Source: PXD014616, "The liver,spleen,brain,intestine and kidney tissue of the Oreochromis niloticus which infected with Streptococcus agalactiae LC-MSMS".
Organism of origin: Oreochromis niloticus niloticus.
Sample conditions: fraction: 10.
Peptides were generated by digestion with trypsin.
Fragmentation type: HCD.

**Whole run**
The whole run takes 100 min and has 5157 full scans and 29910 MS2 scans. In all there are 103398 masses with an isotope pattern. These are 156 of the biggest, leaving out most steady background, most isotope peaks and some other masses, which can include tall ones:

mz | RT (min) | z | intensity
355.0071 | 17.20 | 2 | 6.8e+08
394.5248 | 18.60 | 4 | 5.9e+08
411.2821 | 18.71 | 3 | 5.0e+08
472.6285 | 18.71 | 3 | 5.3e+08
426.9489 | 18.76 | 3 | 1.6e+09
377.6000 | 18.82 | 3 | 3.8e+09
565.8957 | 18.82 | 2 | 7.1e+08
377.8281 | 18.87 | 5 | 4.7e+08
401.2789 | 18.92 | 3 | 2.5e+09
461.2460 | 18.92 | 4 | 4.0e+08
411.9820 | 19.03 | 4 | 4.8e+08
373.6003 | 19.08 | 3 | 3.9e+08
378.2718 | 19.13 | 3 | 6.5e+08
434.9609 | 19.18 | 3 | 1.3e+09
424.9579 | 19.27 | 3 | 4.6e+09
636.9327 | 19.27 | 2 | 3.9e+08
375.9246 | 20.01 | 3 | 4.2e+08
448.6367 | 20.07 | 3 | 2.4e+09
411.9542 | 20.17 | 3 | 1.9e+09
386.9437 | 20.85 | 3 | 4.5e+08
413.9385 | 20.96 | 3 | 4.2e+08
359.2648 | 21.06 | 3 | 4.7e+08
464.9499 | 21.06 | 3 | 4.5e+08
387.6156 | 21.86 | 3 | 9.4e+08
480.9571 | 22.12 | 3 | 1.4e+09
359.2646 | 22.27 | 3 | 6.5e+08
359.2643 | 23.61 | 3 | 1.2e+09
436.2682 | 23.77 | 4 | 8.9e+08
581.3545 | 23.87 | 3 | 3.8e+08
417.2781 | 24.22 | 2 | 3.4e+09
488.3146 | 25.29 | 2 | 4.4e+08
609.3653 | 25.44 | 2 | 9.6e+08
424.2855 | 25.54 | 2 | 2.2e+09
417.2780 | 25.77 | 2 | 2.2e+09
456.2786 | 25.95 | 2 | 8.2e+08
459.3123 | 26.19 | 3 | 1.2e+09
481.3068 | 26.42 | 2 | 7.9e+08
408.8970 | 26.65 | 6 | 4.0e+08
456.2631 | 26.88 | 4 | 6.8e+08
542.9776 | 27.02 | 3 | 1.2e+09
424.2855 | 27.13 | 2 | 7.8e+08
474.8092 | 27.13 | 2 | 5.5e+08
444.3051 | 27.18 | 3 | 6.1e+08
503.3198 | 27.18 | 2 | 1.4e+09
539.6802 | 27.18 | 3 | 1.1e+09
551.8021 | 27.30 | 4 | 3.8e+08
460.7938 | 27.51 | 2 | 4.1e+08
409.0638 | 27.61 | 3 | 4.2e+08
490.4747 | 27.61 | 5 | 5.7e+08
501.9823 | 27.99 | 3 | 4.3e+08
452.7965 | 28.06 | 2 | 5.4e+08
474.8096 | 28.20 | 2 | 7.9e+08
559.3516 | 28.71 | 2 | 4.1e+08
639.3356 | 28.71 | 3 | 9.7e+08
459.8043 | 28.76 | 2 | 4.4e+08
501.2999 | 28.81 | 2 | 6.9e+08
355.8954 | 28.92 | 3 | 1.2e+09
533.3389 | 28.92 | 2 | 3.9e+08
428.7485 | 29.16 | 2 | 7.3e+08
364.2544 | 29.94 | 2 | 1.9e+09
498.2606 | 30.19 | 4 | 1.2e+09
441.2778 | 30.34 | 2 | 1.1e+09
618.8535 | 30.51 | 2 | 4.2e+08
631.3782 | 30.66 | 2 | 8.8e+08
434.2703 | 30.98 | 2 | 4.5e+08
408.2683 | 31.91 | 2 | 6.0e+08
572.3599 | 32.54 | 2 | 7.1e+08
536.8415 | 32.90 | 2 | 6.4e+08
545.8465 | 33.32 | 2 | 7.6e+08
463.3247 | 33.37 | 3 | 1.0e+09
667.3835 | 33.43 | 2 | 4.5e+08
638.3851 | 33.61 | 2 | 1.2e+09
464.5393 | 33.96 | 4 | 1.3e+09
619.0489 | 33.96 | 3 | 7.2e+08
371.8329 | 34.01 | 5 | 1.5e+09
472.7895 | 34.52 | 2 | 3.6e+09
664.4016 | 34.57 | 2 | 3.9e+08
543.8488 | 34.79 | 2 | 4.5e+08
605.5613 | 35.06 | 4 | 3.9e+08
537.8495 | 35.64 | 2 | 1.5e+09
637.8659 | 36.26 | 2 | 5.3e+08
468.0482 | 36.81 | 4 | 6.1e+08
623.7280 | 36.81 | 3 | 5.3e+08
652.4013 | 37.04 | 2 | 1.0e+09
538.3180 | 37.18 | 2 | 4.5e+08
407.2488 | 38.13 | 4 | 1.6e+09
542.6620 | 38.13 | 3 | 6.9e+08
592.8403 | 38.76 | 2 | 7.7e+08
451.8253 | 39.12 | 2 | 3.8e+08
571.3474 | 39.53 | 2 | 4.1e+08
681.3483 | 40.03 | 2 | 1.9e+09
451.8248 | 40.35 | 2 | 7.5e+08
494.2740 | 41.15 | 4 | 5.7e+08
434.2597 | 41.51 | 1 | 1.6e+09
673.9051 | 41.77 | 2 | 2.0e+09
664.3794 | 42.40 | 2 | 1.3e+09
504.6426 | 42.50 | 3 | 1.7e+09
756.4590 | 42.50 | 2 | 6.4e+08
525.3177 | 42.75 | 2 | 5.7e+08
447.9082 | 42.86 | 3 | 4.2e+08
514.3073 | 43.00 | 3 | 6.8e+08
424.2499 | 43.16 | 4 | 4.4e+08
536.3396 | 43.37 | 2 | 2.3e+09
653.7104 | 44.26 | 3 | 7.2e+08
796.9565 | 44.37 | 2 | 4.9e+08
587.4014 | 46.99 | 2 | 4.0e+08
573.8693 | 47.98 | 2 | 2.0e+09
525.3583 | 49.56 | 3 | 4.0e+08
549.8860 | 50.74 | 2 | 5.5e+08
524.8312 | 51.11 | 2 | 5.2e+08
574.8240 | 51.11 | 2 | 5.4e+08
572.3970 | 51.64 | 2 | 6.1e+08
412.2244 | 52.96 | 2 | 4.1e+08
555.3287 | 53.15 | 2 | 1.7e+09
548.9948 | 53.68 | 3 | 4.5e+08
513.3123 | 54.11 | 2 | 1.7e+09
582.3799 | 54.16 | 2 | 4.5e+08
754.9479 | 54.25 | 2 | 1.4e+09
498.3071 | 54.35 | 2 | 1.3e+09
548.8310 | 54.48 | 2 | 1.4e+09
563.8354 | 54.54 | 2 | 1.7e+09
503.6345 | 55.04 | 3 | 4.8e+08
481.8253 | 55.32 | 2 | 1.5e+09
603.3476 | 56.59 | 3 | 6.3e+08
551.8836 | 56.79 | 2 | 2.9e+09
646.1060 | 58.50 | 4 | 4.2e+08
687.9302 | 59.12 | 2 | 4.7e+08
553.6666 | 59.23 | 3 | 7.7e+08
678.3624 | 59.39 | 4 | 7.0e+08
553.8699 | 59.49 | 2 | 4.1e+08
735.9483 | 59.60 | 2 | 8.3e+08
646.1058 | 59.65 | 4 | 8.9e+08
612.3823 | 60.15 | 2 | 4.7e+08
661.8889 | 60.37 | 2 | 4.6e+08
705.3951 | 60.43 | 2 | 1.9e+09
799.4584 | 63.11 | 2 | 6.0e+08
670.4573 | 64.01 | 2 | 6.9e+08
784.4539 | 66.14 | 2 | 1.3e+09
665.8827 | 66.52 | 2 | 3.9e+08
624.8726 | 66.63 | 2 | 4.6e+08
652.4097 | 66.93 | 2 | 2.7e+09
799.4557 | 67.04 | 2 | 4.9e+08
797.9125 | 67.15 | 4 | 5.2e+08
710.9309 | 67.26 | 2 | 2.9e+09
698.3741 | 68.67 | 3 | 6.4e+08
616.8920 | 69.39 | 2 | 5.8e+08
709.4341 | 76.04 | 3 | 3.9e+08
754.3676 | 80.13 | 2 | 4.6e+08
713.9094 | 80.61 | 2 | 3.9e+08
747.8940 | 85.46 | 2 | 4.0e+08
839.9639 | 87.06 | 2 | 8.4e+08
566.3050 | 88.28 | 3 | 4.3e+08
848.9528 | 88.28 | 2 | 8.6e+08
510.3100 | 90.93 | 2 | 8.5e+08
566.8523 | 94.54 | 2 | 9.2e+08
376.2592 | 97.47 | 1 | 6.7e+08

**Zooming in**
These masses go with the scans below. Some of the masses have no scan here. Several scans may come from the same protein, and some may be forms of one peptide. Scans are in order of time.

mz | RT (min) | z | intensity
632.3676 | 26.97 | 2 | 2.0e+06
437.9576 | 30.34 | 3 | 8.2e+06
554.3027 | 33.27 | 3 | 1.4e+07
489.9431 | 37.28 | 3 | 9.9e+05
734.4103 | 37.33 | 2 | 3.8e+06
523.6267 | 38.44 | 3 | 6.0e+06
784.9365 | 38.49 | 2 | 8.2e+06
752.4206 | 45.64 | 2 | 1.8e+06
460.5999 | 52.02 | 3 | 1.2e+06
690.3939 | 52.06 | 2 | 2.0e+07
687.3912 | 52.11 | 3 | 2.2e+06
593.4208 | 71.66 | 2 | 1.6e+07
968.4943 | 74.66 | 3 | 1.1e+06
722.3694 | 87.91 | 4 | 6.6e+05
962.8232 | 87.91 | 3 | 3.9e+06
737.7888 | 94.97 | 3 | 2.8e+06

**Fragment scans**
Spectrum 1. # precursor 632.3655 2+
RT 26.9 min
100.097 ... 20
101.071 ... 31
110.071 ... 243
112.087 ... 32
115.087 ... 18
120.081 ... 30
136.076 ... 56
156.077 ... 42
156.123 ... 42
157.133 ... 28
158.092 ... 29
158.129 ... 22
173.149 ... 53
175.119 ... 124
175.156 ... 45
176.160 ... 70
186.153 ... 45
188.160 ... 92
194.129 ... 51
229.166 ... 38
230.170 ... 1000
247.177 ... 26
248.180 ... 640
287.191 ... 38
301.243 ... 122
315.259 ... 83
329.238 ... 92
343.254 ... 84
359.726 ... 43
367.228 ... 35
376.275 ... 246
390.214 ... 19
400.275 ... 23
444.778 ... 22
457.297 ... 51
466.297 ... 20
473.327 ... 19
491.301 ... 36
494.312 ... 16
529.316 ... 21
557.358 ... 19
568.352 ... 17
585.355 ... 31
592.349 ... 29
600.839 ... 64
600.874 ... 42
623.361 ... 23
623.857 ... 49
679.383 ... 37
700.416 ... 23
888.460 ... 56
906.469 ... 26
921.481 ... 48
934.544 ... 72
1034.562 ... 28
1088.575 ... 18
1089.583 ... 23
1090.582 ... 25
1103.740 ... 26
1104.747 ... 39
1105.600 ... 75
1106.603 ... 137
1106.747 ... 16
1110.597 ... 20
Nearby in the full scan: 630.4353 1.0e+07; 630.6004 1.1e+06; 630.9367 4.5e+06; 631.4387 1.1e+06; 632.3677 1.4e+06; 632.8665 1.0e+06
Assignment: [TMT6plex]-GLESSANK[TMT6plex]
Reliability: unlikely
Lower-ranked matches: [TMT6plex]-QVQSSEK[TMT6plex] [unlikely]
The evidence is split between these peptides.
Source protein: 2-aminoethanethiol (cysteamine) dioxygenase a (ADO, I3JJS3), if the peptide is right
Peak annotations under the best match:
376.275	y1
287.191	b1
400.275	b2
529.316	b3
888.460	b7
623.361	precursor-H2O++
623.857	precursor-NH3++
230.170	whole tag

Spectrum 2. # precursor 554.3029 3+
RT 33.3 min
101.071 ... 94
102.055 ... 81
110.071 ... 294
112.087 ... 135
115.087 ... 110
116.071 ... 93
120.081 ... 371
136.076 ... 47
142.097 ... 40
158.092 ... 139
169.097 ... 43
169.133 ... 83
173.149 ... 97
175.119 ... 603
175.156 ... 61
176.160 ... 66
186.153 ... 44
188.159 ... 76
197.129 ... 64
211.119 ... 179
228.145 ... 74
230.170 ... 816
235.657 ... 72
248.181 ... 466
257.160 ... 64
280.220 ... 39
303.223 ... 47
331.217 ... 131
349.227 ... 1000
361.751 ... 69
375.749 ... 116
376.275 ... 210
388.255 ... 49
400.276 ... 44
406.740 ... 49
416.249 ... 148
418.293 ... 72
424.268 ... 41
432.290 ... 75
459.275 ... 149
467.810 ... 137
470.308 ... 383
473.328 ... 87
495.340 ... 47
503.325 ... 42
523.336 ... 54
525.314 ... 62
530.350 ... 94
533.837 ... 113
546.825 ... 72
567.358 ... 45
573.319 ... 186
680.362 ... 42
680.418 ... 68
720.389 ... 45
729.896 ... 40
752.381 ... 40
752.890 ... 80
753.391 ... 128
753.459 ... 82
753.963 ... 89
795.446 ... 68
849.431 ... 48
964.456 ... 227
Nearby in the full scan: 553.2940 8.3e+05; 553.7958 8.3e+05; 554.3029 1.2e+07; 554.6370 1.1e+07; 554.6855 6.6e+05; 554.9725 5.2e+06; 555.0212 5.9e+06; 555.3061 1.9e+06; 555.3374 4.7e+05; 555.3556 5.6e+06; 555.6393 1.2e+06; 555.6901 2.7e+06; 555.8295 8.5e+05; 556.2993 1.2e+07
Assignment: [TMT6plex]-TQNFEDARPVVR
Reliability: confident
Source protein: Complement C3 (LOC100700974, A0A669BCM3)
Peak annotations:
175.119	y1
470.308	y4
235.657	y4++
349.227	y6++
406.740	y7++
331.217	b1
459.275	b2
573.319	b3
720.389	b4
849.431	b5
964.456	b6
158.092	y1-NH3
257.160	y2-NH3
680.418	y6-NH3
795.446	y7-NH3
303.223	a1
169.133	internal PV-CO
197.129	internal PV
228.145	internal AR
424.268	internal ARPV
101.071	imm(Q)
102.055	imm(E)
112.087	imm(R-NH3)
120.081	imm(F)
230.170	whole tag

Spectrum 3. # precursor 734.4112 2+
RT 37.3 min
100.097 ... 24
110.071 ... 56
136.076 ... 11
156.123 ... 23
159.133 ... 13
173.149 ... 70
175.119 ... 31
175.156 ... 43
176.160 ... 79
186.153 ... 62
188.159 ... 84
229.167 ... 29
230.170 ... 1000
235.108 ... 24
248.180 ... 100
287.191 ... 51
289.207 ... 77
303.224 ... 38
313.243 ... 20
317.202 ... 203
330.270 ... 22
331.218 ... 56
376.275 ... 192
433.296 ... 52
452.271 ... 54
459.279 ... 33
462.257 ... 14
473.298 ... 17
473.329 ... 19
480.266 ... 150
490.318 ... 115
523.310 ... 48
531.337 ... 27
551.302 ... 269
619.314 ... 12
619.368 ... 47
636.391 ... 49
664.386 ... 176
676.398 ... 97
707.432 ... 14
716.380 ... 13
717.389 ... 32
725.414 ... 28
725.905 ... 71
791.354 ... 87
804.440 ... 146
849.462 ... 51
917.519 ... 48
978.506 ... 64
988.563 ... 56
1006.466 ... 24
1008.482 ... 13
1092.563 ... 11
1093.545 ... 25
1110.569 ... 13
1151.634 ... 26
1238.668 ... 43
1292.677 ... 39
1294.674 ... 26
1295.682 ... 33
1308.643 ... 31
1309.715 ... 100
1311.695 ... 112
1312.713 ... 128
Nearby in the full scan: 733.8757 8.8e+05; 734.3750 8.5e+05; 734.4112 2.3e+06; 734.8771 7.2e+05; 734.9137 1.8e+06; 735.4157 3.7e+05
Assignment: [TMT6plex]-SYALANENK[TMT6plex]
Reliability: confident
Source protein: Complement C3 (LOC100700974, A0A669BCM3)
Peak annotations:
376.275	y1
490.318	y2
804.440	y5
917.519	y6
988.563	y7
1151.634	y8
317.202	b1
480.266	b2
551.302	b3
664.386	b4
849.462	b6
978.506	b7
716.380	y4-NH3
462.257	b2-H2O
289.207	a1
452.271	a2
523.310	a3
636.391	a4
725.414	precursor-H2O++
725.905	precursor-NH3++
235.108	internal YA
136.076	imm(Y)
230.170	whole tag

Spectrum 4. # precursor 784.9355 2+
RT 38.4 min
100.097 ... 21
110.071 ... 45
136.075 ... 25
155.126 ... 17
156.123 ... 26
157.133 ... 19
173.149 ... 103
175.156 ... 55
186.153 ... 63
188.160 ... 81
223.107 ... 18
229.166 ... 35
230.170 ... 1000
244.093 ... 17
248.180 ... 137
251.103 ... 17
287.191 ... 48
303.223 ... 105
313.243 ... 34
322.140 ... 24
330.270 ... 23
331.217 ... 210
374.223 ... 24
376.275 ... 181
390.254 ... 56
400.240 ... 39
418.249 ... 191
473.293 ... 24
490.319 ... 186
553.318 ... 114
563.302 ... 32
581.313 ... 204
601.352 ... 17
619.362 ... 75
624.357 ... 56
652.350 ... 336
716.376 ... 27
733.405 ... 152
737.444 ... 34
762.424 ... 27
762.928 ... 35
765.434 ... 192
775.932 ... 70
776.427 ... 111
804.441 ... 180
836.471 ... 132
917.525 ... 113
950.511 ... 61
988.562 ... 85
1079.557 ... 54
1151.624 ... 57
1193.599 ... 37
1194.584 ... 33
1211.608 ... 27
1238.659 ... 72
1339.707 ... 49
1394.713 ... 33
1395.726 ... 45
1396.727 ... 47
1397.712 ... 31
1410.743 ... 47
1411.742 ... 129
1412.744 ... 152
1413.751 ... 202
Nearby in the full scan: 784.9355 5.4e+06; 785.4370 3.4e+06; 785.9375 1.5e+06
Compared with scan 3, this peptide measures about 101.05 Da heavier. The peaks in common include that scan's y1, y2, y5, y6, y7 and y8. Moved by the same mass: scan 3's b1 to 418.249 (b2 here), b2 to 581.313 (b3 here), b3 to 652.350 (b4 here), b4 to 765.434 (b5 here), b6 to 950.511 (b7 here).
Assignment: [TMT6plex]-TSYALANENK[TMT6plex]
Reliability: confident
Source protein: Complement C3 (LOC100700974, A0A669BCM3)
Peak annotations:
376.275	y1
490.319	y2
619.362	y3
733.405	y4
804.441	y5
917.525	y6
988.562	y7
1151.624	y8
1238.659	y9
331.217	b1
418.249	b2
581.313	b3
652.350	b4
765.434	b5
836.471	b6
950.511	b7
1079.557	b8
1193.599	b9
473.293	y2-NH3
601.352	y3-H2O
716.376	y4-NH3
400.240	b2-H2O
563.302	b3-H2O
303.223	a1
390.254	a2
553.318	a3
624.357	a4
737.444	a5
775.932	precursor-H2O++
776.427	precursor-NH3++
223.107	internal SY-CO
244.093	internal NE
251.103	internal SY
322.140	internal SYA
136.075	imm(Y)
230.170	whole tag

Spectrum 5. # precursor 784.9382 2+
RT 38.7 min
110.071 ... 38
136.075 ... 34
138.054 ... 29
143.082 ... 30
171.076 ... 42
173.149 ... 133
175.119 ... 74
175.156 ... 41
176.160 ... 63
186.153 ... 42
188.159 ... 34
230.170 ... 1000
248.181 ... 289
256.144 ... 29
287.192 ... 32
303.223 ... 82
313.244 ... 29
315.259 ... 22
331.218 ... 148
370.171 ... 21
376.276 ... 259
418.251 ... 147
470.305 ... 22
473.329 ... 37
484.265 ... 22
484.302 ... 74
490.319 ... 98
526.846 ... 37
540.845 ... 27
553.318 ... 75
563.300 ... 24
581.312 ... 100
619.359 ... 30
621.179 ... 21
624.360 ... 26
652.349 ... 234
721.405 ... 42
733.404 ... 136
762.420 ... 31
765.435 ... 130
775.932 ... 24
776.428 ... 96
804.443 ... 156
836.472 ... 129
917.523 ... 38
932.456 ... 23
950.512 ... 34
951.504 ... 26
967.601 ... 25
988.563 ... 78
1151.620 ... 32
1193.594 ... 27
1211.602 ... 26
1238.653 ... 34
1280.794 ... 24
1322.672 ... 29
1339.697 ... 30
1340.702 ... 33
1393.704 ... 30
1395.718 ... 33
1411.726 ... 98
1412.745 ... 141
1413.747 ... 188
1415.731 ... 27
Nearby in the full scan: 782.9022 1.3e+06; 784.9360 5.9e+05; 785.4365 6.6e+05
Same precursor as scan 4 and at about the same time. Recurring here: scan 4's y2, y3, y4, y5, y6, y7, y8 and y9.
Assignment: [TMT6plex]-TSYALANENK[TMT6plex]
Reliability: confident
Source protein: Complement C3 (LOC100700974, A0A669BCM3)
Peak annotations:
376.276	y1
490.319	y2
619.359	y3
733.404	y4
804.443	y5
917.523	y6
988.563	y7
1151.620	y8
1238.653	y9
331.218	b1
418.251	b2
581.312	b3
652.349	b4
765.435	b5
836.472	b6
950.512	b7
1193.594	b9
563.300	b3-H2O
303.223	a1
553.318	a3
775.932	precursor-H2O++
776.428	precursor-NH3++
136.075	imm(Y)
230.170	whole tag

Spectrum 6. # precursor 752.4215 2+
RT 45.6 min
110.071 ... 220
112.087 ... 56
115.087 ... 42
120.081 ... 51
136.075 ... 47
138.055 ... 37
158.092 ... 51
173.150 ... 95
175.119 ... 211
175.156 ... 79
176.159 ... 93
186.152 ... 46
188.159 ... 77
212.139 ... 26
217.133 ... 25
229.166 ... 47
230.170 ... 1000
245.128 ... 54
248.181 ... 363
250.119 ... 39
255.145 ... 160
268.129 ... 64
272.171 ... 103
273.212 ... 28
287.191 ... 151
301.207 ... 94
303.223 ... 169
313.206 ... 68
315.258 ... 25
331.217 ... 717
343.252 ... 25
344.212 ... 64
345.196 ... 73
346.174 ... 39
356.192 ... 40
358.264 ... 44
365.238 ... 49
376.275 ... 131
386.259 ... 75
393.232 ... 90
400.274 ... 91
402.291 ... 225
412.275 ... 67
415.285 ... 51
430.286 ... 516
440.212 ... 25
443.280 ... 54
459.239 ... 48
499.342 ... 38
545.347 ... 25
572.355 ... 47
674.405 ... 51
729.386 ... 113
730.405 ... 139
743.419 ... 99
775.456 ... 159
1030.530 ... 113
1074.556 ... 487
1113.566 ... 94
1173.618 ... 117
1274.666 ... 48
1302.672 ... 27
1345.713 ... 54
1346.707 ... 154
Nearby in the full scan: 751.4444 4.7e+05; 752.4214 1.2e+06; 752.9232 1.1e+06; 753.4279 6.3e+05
Assignment: [TMT6plex]-TVPFTPSTATPR
Reliability: confident
Source protein: SUN domain-containing protein 1 (LOC102076003, A0A669B0V5)
Peak annotations:
175.119	y1
272.171	y2
729.386	y7
1074.556	y10
1173.618	y11
331.217	b1
430.286	b2
674.405	b4
775.456	b5
158.092	y1-NH3
255.145	y2-NH3
356.192	y3-NH3
412.275	b2-H2O
303.223	a1
402.291	a2
499.342	a3
743.419	precursor-H2O++
217.133	internal PF-CO
245.128	internal PF
346.174	internal PFT
112.087	imm(R-NH3)
120.081	imm(F)
230.170	whole tag

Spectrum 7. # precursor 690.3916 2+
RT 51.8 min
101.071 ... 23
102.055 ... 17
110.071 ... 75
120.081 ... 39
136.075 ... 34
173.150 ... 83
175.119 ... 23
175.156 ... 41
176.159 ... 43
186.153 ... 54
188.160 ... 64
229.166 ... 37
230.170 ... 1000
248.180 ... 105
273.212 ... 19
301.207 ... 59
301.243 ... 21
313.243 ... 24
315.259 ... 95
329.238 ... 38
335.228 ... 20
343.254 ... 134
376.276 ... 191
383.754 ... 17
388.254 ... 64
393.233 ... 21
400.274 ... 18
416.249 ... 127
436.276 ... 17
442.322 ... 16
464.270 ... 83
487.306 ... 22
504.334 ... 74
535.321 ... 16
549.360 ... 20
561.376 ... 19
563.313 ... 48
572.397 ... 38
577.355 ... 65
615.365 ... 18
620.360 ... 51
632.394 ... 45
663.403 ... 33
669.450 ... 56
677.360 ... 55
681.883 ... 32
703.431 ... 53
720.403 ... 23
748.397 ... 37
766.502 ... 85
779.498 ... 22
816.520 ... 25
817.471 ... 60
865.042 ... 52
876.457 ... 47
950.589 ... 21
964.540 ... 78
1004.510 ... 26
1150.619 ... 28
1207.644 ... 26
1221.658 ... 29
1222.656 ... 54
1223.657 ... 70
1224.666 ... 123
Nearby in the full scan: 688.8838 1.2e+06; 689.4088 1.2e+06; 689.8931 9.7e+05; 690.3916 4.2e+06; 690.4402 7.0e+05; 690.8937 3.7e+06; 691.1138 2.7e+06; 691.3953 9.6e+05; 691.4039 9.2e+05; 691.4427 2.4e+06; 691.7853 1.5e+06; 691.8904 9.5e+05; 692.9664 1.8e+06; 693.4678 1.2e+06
Assignment: [TMT6plex]-WFNAQQK[TMT6plex]
Reliability: confident
Source protein: Complement C3 (LOC100700974, A0A669BCM3)
Peak annotations:
376.276	y1
504.334	y2
632.394	y3
703.431	y4
817.471	y5
964.540	y6
416.249	b1
563.313	b2
677.360	b3
748.397	b4
876.457	b5
1004.510	b6
487.306	y2-NH3
615.365	y3-NH3
388.254	a1
535.321	a2
720.403	a4
681.883	precursor-NH3++
101.071	imm(Q)
120.081	imm(F)
230.170	whole tag

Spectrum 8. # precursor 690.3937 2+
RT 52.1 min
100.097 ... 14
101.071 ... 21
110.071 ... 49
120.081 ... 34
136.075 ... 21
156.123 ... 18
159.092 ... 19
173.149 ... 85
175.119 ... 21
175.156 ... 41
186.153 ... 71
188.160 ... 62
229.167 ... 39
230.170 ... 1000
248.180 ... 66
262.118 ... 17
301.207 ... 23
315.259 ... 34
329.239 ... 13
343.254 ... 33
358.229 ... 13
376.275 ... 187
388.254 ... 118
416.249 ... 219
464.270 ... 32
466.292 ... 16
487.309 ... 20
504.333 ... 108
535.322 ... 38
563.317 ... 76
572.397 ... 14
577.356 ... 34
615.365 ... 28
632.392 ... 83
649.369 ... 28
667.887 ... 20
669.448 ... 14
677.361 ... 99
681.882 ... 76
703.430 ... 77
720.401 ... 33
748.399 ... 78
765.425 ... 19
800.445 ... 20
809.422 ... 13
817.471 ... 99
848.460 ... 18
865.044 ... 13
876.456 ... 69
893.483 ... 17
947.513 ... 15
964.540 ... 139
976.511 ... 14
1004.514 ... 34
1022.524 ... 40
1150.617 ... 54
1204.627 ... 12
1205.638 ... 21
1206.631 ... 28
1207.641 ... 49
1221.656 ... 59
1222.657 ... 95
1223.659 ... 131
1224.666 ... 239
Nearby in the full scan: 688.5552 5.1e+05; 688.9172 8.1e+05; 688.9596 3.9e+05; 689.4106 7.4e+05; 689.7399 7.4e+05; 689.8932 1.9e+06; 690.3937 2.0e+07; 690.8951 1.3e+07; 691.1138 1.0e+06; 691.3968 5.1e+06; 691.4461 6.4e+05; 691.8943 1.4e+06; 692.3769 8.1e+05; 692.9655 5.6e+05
The same precursor as scan 7 and at about the same time. Recurring here: scan 7's b5, b6, y1, y2, y3, y4, y5 and y6.
Assignment: [TMT6plex]-WFNAQQK[TMT6plex]
Reliability: confident
Source protein: Complement C3 (LOC100700974, A0A669BCM3)
Peak annotations:
376.275	y1
504.333	y2
632.392	y3
703.430	y4
817.471	y5
964.540	y6
416.249	b1
563.317	b2
677.361	b3
748.399	b4
876.456	b5
1004.514	b6
487.309	y2-NH3
615.365	y3-NH3
800.445	y5-NH3
947.513	y6-NH3
388.254	a1
535.322	a2
649.369	a3
720.401	a4
848.460	a5
681.882	precursor-NH3++
101.071	imm(Q)
120.081	imm(F)
159.092	imm(W)
230.170	whole tag

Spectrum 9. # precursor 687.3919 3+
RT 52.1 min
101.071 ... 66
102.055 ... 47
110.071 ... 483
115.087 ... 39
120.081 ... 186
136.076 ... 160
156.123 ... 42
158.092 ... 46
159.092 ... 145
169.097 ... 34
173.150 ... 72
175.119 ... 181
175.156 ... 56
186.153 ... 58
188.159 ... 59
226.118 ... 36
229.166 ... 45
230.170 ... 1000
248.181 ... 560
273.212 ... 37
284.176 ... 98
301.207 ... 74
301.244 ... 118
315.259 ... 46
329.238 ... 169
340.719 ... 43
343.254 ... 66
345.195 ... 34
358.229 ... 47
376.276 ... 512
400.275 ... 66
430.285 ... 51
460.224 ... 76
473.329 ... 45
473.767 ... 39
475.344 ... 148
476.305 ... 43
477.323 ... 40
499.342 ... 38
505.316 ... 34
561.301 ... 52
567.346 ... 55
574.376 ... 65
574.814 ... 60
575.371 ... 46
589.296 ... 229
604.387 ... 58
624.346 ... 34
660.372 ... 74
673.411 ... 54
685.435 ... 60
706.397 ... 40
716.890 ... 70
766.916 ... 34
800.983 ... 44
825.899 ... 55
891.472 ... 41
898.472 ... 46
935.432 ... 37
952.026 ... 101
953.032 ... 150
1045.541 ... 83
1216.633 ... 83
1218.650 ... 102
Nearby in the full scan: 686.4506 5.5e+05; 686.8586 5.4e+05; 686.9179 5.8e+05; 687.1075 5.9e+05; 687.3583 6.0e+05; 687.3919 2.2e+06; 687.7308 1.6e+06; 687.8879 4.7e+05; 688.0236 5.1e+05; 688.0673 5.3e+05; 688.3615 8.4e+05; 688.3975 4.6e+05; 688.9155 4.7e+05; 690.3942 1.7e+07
Assignment: [TMT6plex]-DDK[TMT6plex]ETTVQGVIQLR
Reliability: likely
Source protein: Rho GTPase activating protein 25 (arhgap25, I3KFW2), if the peptide is right
Peak annotations:
175.119	y1
685.435	y6
800.983	y12++
345.195	b1
460.224	b2
473.767	b4++
574.814	b6++
624.346	b7++
716.890	b9++
158.092	y1-NH3
101.071	imm(Q)
102.055	imm(E)
230.170	whole tag

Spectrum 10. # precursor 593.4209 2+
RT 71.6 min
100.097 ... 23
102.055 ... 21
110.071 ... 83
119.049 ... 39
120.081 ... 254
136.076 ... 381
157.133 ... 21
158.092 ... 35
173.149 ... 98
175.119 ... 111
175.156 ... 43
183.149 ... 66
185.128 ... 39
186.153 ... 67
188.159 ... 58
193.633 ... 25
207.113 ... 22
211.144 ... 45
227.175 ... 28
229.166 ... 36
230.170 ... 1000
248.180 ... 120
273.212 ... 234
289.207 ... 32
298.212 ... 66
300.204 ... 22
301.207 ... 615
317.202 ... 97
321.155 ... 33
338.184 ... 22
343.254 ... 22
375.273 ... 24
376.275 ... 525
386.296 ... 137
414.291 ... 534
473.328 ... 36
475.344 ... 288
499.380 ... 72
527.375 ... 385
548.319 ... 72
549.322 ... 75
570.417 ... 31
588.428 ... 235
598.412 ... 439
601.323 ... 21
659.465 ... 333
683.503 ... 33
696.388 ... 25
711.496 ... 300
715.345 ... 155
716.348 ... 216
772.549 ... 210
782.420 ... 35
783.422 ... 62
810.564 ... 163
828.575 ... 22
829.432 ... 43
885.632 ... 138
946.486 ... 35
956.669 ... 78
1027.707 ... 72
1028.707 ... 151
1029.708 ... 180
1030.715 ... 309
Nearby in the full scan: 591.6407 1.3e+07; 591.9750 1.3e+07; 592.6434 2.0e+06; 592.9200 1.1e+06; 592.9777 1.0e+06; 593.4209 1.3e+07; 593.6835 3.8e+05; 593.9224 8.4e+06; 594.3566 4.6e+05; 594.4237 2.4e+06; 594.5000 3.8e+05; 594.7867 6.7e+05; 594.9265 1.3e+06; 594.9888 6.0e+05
Assignment: [TMT6plex]-ALLALVK[TMT6plex]
Reliability: confident
Source protein: Complement C3 (LOC100700974, A0A669BCM3)
Peak annotations:
376.275	y1
475.344	y2
588.428	y3
659.465	y4
772.549	y5
885.632	y6
301.207	b1
414.291	b2
527.375	b3
598.412	b4
711.496	b5
810.564	b6
570.417	y3-H2O
273.212	a1
386.296	a2
499.380	a3
683.503	a5
157.133	internal LA-CO
185.128	internal LA
227.175	internal LL
298.212	internal LLA
230.170	whole tag

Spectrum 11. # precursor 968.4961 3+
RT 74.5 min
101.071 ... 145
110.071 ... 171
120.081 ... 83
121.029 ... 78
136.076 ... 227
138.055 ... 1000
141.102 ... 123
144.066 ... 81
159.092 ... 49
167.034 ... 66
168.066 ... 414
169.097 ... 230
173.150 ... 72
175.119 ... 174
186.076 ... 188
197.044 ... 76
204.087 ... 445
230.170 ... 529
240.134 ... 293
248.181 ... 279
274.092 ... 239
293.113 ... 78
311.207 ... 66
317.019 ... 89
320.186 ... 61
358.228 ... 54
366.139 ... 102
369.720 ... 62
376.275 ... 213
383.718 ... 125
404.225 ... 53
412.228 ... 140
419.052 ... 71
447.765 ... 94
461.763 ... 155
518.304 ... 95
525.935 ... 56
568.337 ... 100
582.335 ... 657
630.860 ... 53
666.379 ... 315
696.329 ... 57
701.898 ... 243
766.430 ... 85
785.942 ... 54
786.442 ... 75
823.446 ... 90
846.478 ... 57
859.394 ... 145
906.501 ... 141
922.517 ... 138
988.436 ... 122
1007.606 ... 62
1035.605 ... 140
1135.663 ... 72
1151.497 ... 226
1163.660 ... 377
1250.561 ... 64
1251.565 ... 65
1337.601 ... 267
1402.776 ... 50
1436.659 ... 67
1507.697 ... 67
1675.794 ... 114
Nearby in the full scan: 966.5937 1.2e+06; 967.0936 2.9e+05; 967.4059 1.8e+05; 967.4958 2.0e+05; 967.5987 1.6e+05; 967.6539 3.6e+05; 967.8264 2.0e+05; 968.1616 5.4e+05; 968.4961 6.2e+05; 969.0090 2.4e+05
Assignment: [TMT6plex]-QEM[Oxidation]PVGVLQPAAVSVYEYYEQTR picked at isotope +1
Reliability: likely
Lower-ranked matches: [TMT6plex]-QEMP[Oxidation]VGVLQPAAVSVYEYYEQTR picked at isotope +1 [unlikely]
The doubt is over which residue is modified.
Source protein: Complement C3 (LOC100700974, A0A669BCM3)
Peak annotations under the best match:
175.119	y1
404.225	y3
696.329	y5
859.394	y6
988.436	y7
1151.497	y8
1250.561	y9
1337.601	y10
1436.659	y11
1507.697	y12
1675.794	y14
358.228	b1
766.430	b5-CH4SO
823.446	b6-CH4SO
922.517	b7-CH4SO
1035.605	b8-CH4SO
1163.660	b9-CH4SO
101.071	imm(Q)
136.076	imm(Y)
230.170	whole tag
1251.565	y9 13C

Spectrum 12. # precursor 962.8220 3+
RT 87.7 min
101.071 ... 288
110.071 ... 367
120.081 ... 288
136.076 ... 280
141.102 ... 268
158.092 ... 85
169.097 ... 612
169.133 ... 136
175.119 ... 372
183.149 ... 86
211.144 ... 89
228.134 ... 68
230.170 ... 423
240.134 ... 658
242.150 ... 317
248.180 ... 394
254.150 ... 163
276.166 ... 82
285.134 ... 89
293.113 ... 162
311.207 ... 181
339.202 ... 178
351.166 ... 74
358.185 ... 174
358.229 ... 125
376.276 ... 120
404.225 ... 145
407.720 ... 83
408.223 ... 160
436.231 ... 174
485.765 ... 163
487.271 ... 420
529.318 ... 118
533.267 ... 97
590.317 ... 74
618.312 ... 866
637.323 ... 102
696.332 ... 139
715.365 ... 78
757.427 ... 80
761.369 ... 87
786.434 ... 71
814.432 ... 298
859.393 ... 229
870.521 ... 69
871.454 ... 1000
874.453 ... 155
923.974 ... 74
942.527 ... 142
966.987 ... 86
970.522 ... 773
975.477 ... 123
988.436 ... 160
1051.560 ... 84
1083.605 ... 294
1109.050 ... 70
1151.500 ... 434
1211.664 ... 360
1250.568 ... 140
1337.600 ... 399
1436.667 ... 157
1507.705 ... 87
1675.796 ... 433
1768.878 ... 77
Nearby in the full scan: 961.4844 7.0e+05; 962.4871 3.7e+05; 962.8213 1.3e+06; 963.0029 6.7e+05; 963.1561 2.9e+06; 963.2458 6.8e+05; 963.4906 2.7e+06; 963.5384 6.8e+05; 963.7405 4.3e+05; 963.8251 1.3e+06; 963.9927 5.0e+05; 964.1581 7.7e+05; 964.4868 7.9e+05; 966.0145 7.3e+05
Assignment: [TMT6plex]-QEMPVGVLQPAAVSVYEYYEQTR
Reliability: confident
Source protein: Complement C3 (LOC100700974, A0A669BCM3)
Peak annotations:
175.119	y1
276.166	y2
404.225	y3
533.267	y4
696.332	y5
859.393	y6
988.436	y7
1151.500	y8
1250.568	y9
1337.600	y10
1436.667	y11
1507.705	y12
1675.796	y14
358.229	b1
487.271	b2
618.312	b3
715.365	b4
814.432	b5
871.454	b6
970.522	b7
1083.605	b8
1211.664	b9
158.092	y1-NH3
590.317	a3
786.434	a5
942.527	a7
141.102	internal PA-CO
169.097	internal PA
240.134	internal PAA
242.150	internal LQ
254.150	internal PVG
293.113	internal YE
339.202	internal LQP
101.071	imm(Q)
136.076	imm(Y)
230.170	whole tag

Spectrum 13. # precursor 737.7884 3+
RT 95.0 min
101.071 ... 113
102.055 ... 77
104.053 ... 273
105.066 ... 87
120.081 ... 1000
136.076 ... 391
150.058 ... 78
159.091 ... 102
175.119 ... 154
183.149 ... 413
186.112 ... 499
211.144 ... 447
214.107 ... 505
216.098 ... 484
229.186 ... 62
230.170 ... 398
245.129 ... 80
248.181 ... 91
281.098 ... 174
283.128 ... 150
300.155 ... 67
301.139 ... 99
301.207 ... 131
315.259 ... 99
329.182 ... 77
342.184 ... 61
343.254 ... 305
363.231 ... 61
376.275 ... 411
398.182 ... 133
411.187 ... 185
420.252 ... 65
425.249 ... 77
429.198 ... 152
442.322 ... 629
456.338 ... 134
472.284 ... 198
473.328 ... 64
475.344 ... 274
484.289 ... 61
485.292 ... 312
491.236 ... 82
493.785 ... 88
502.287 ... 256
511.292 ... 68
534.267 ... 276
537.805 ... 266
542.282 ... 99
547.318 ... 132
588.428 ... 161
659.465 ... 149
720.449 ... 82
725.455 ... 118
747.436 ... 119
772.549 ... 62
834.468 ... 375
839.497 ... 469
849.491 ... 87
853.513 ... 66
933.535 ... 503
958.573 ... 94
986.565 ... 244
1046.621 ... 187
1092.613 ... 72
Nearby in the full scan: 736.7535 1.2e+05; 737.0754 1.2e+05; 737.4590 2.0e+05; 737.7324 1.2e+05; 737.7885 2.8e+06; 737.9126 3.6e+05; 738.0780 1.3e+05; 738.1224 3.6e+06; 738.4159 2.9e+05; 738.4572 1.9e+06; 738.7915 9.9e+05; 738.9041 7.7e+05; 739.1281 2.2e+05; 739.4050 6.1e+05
Compared with scan 10, this peptide measures about 1025.52 Da heavier. Recurring here: that scan's y1, y2, y3, y4 and y5.
Assignment: [TMT6plex]-IYTLEATAYALLALVK[TMT6plex]
Reliability: confident
Source protein: Complement C3 (LOC100700974, A0A669BCM3)
Peak annotations:
376.275	y1
475.344	y2
588.428	y3
659.465	y4
772.549	y5
853.513	y14++
343.254	b1
720.449	b4
849.491	b5
1092.613	b8
315.259	a1
102.055	imm(E)
136.076	imm(Y)
230.170	whole tag

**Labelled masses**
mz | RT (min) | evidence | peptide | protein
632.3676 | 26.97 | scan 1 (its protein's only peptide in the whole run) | [TMT6plex]-GLESSANK[TMT6plex] (only a guess) | ADO, if the peptide is right (rests on one peptide)
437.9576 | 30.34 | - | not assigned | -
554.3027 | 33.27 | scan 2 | [TMT6plex]-TQNFEDARPVVR | Complement C3 (A0A669BCM3)
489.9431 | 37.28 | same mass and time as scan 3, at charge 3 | [TMT6plex]-SYALANENK[TMT6plex] | Complement C3 (A0A669BCM3)
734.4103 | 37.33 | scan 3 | [TMT6plex]-SYALANENK[TMT6plex] | Complement C3 (A0A669BCM3)
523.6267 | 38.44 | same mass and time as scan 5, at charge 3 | [TMT6plex]-TSYALANENK[TMT6plex] | Complement C3 (A0A669BCM3)
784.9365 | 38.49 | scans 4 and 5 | [TMT6plex]-TSYALANENK[TMT6plex] | Complement C3 (A0A669BCM3)
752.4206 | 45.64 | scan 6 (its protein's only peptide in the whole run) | [TMT6plex]-TVPFTPSTATPR | SUN domain-containing protein 1 (A0A669B0V5) (rests on one peptide)
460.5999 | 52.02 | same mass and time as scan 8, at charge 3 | [TMT6plex]-WFNAQQK[TMT6plex] | Complement C3 (A0A669BCM3)
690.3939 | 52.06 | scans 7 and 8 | [TMT6plex]-WFNAQQK[TMT6plex] | Complement C3 (A0A669BCM3)
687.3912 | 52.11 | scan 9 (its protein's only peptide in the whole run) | [TMT6plex]-DDK[TMT6plex]ETTVQGVIQLR (uncertain) | arhgap25, if the peptide is right (rests on one peptide)
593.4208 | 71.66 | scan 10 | [TMT6plex]-ALLALVK[TMT6plex] | Complement C3 (A0A669BCM3)
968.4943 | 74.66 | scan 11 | [TMT6plex]-QEM[Oxidation]PVGVLQPAAVSVYEYYEQTR picked at isotope +1 (site uncertain) | Complement C3 (A0A669BCM3)
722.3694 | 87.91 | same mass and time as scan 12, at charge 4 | [TMT6plex]-QEMPVGVLQPAAVSVYEYYEQTR | Complement C3 (A0A669BCM3)
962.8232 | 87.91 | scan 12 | [TMT6plex]-QEMPVGVLQPAAVSVYEYYEQTR | Complement C3 (A0A669BCM3)
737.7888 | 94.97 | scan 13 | [TMT6plex]-IYTLEATAYALLALVK[TMT6plex] | Complement C3 (A0A669BCM3)

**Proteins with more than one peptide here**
- Scans 2, 3, 4, 5, 7, 8, 10, 11, 12 and 13: 7 peptides of Complement C3 (LOC100700974, A0A669BCM3). These scans cover residues 1184-1193, 1217-1251 and 1452-1474 of its 1655 residues.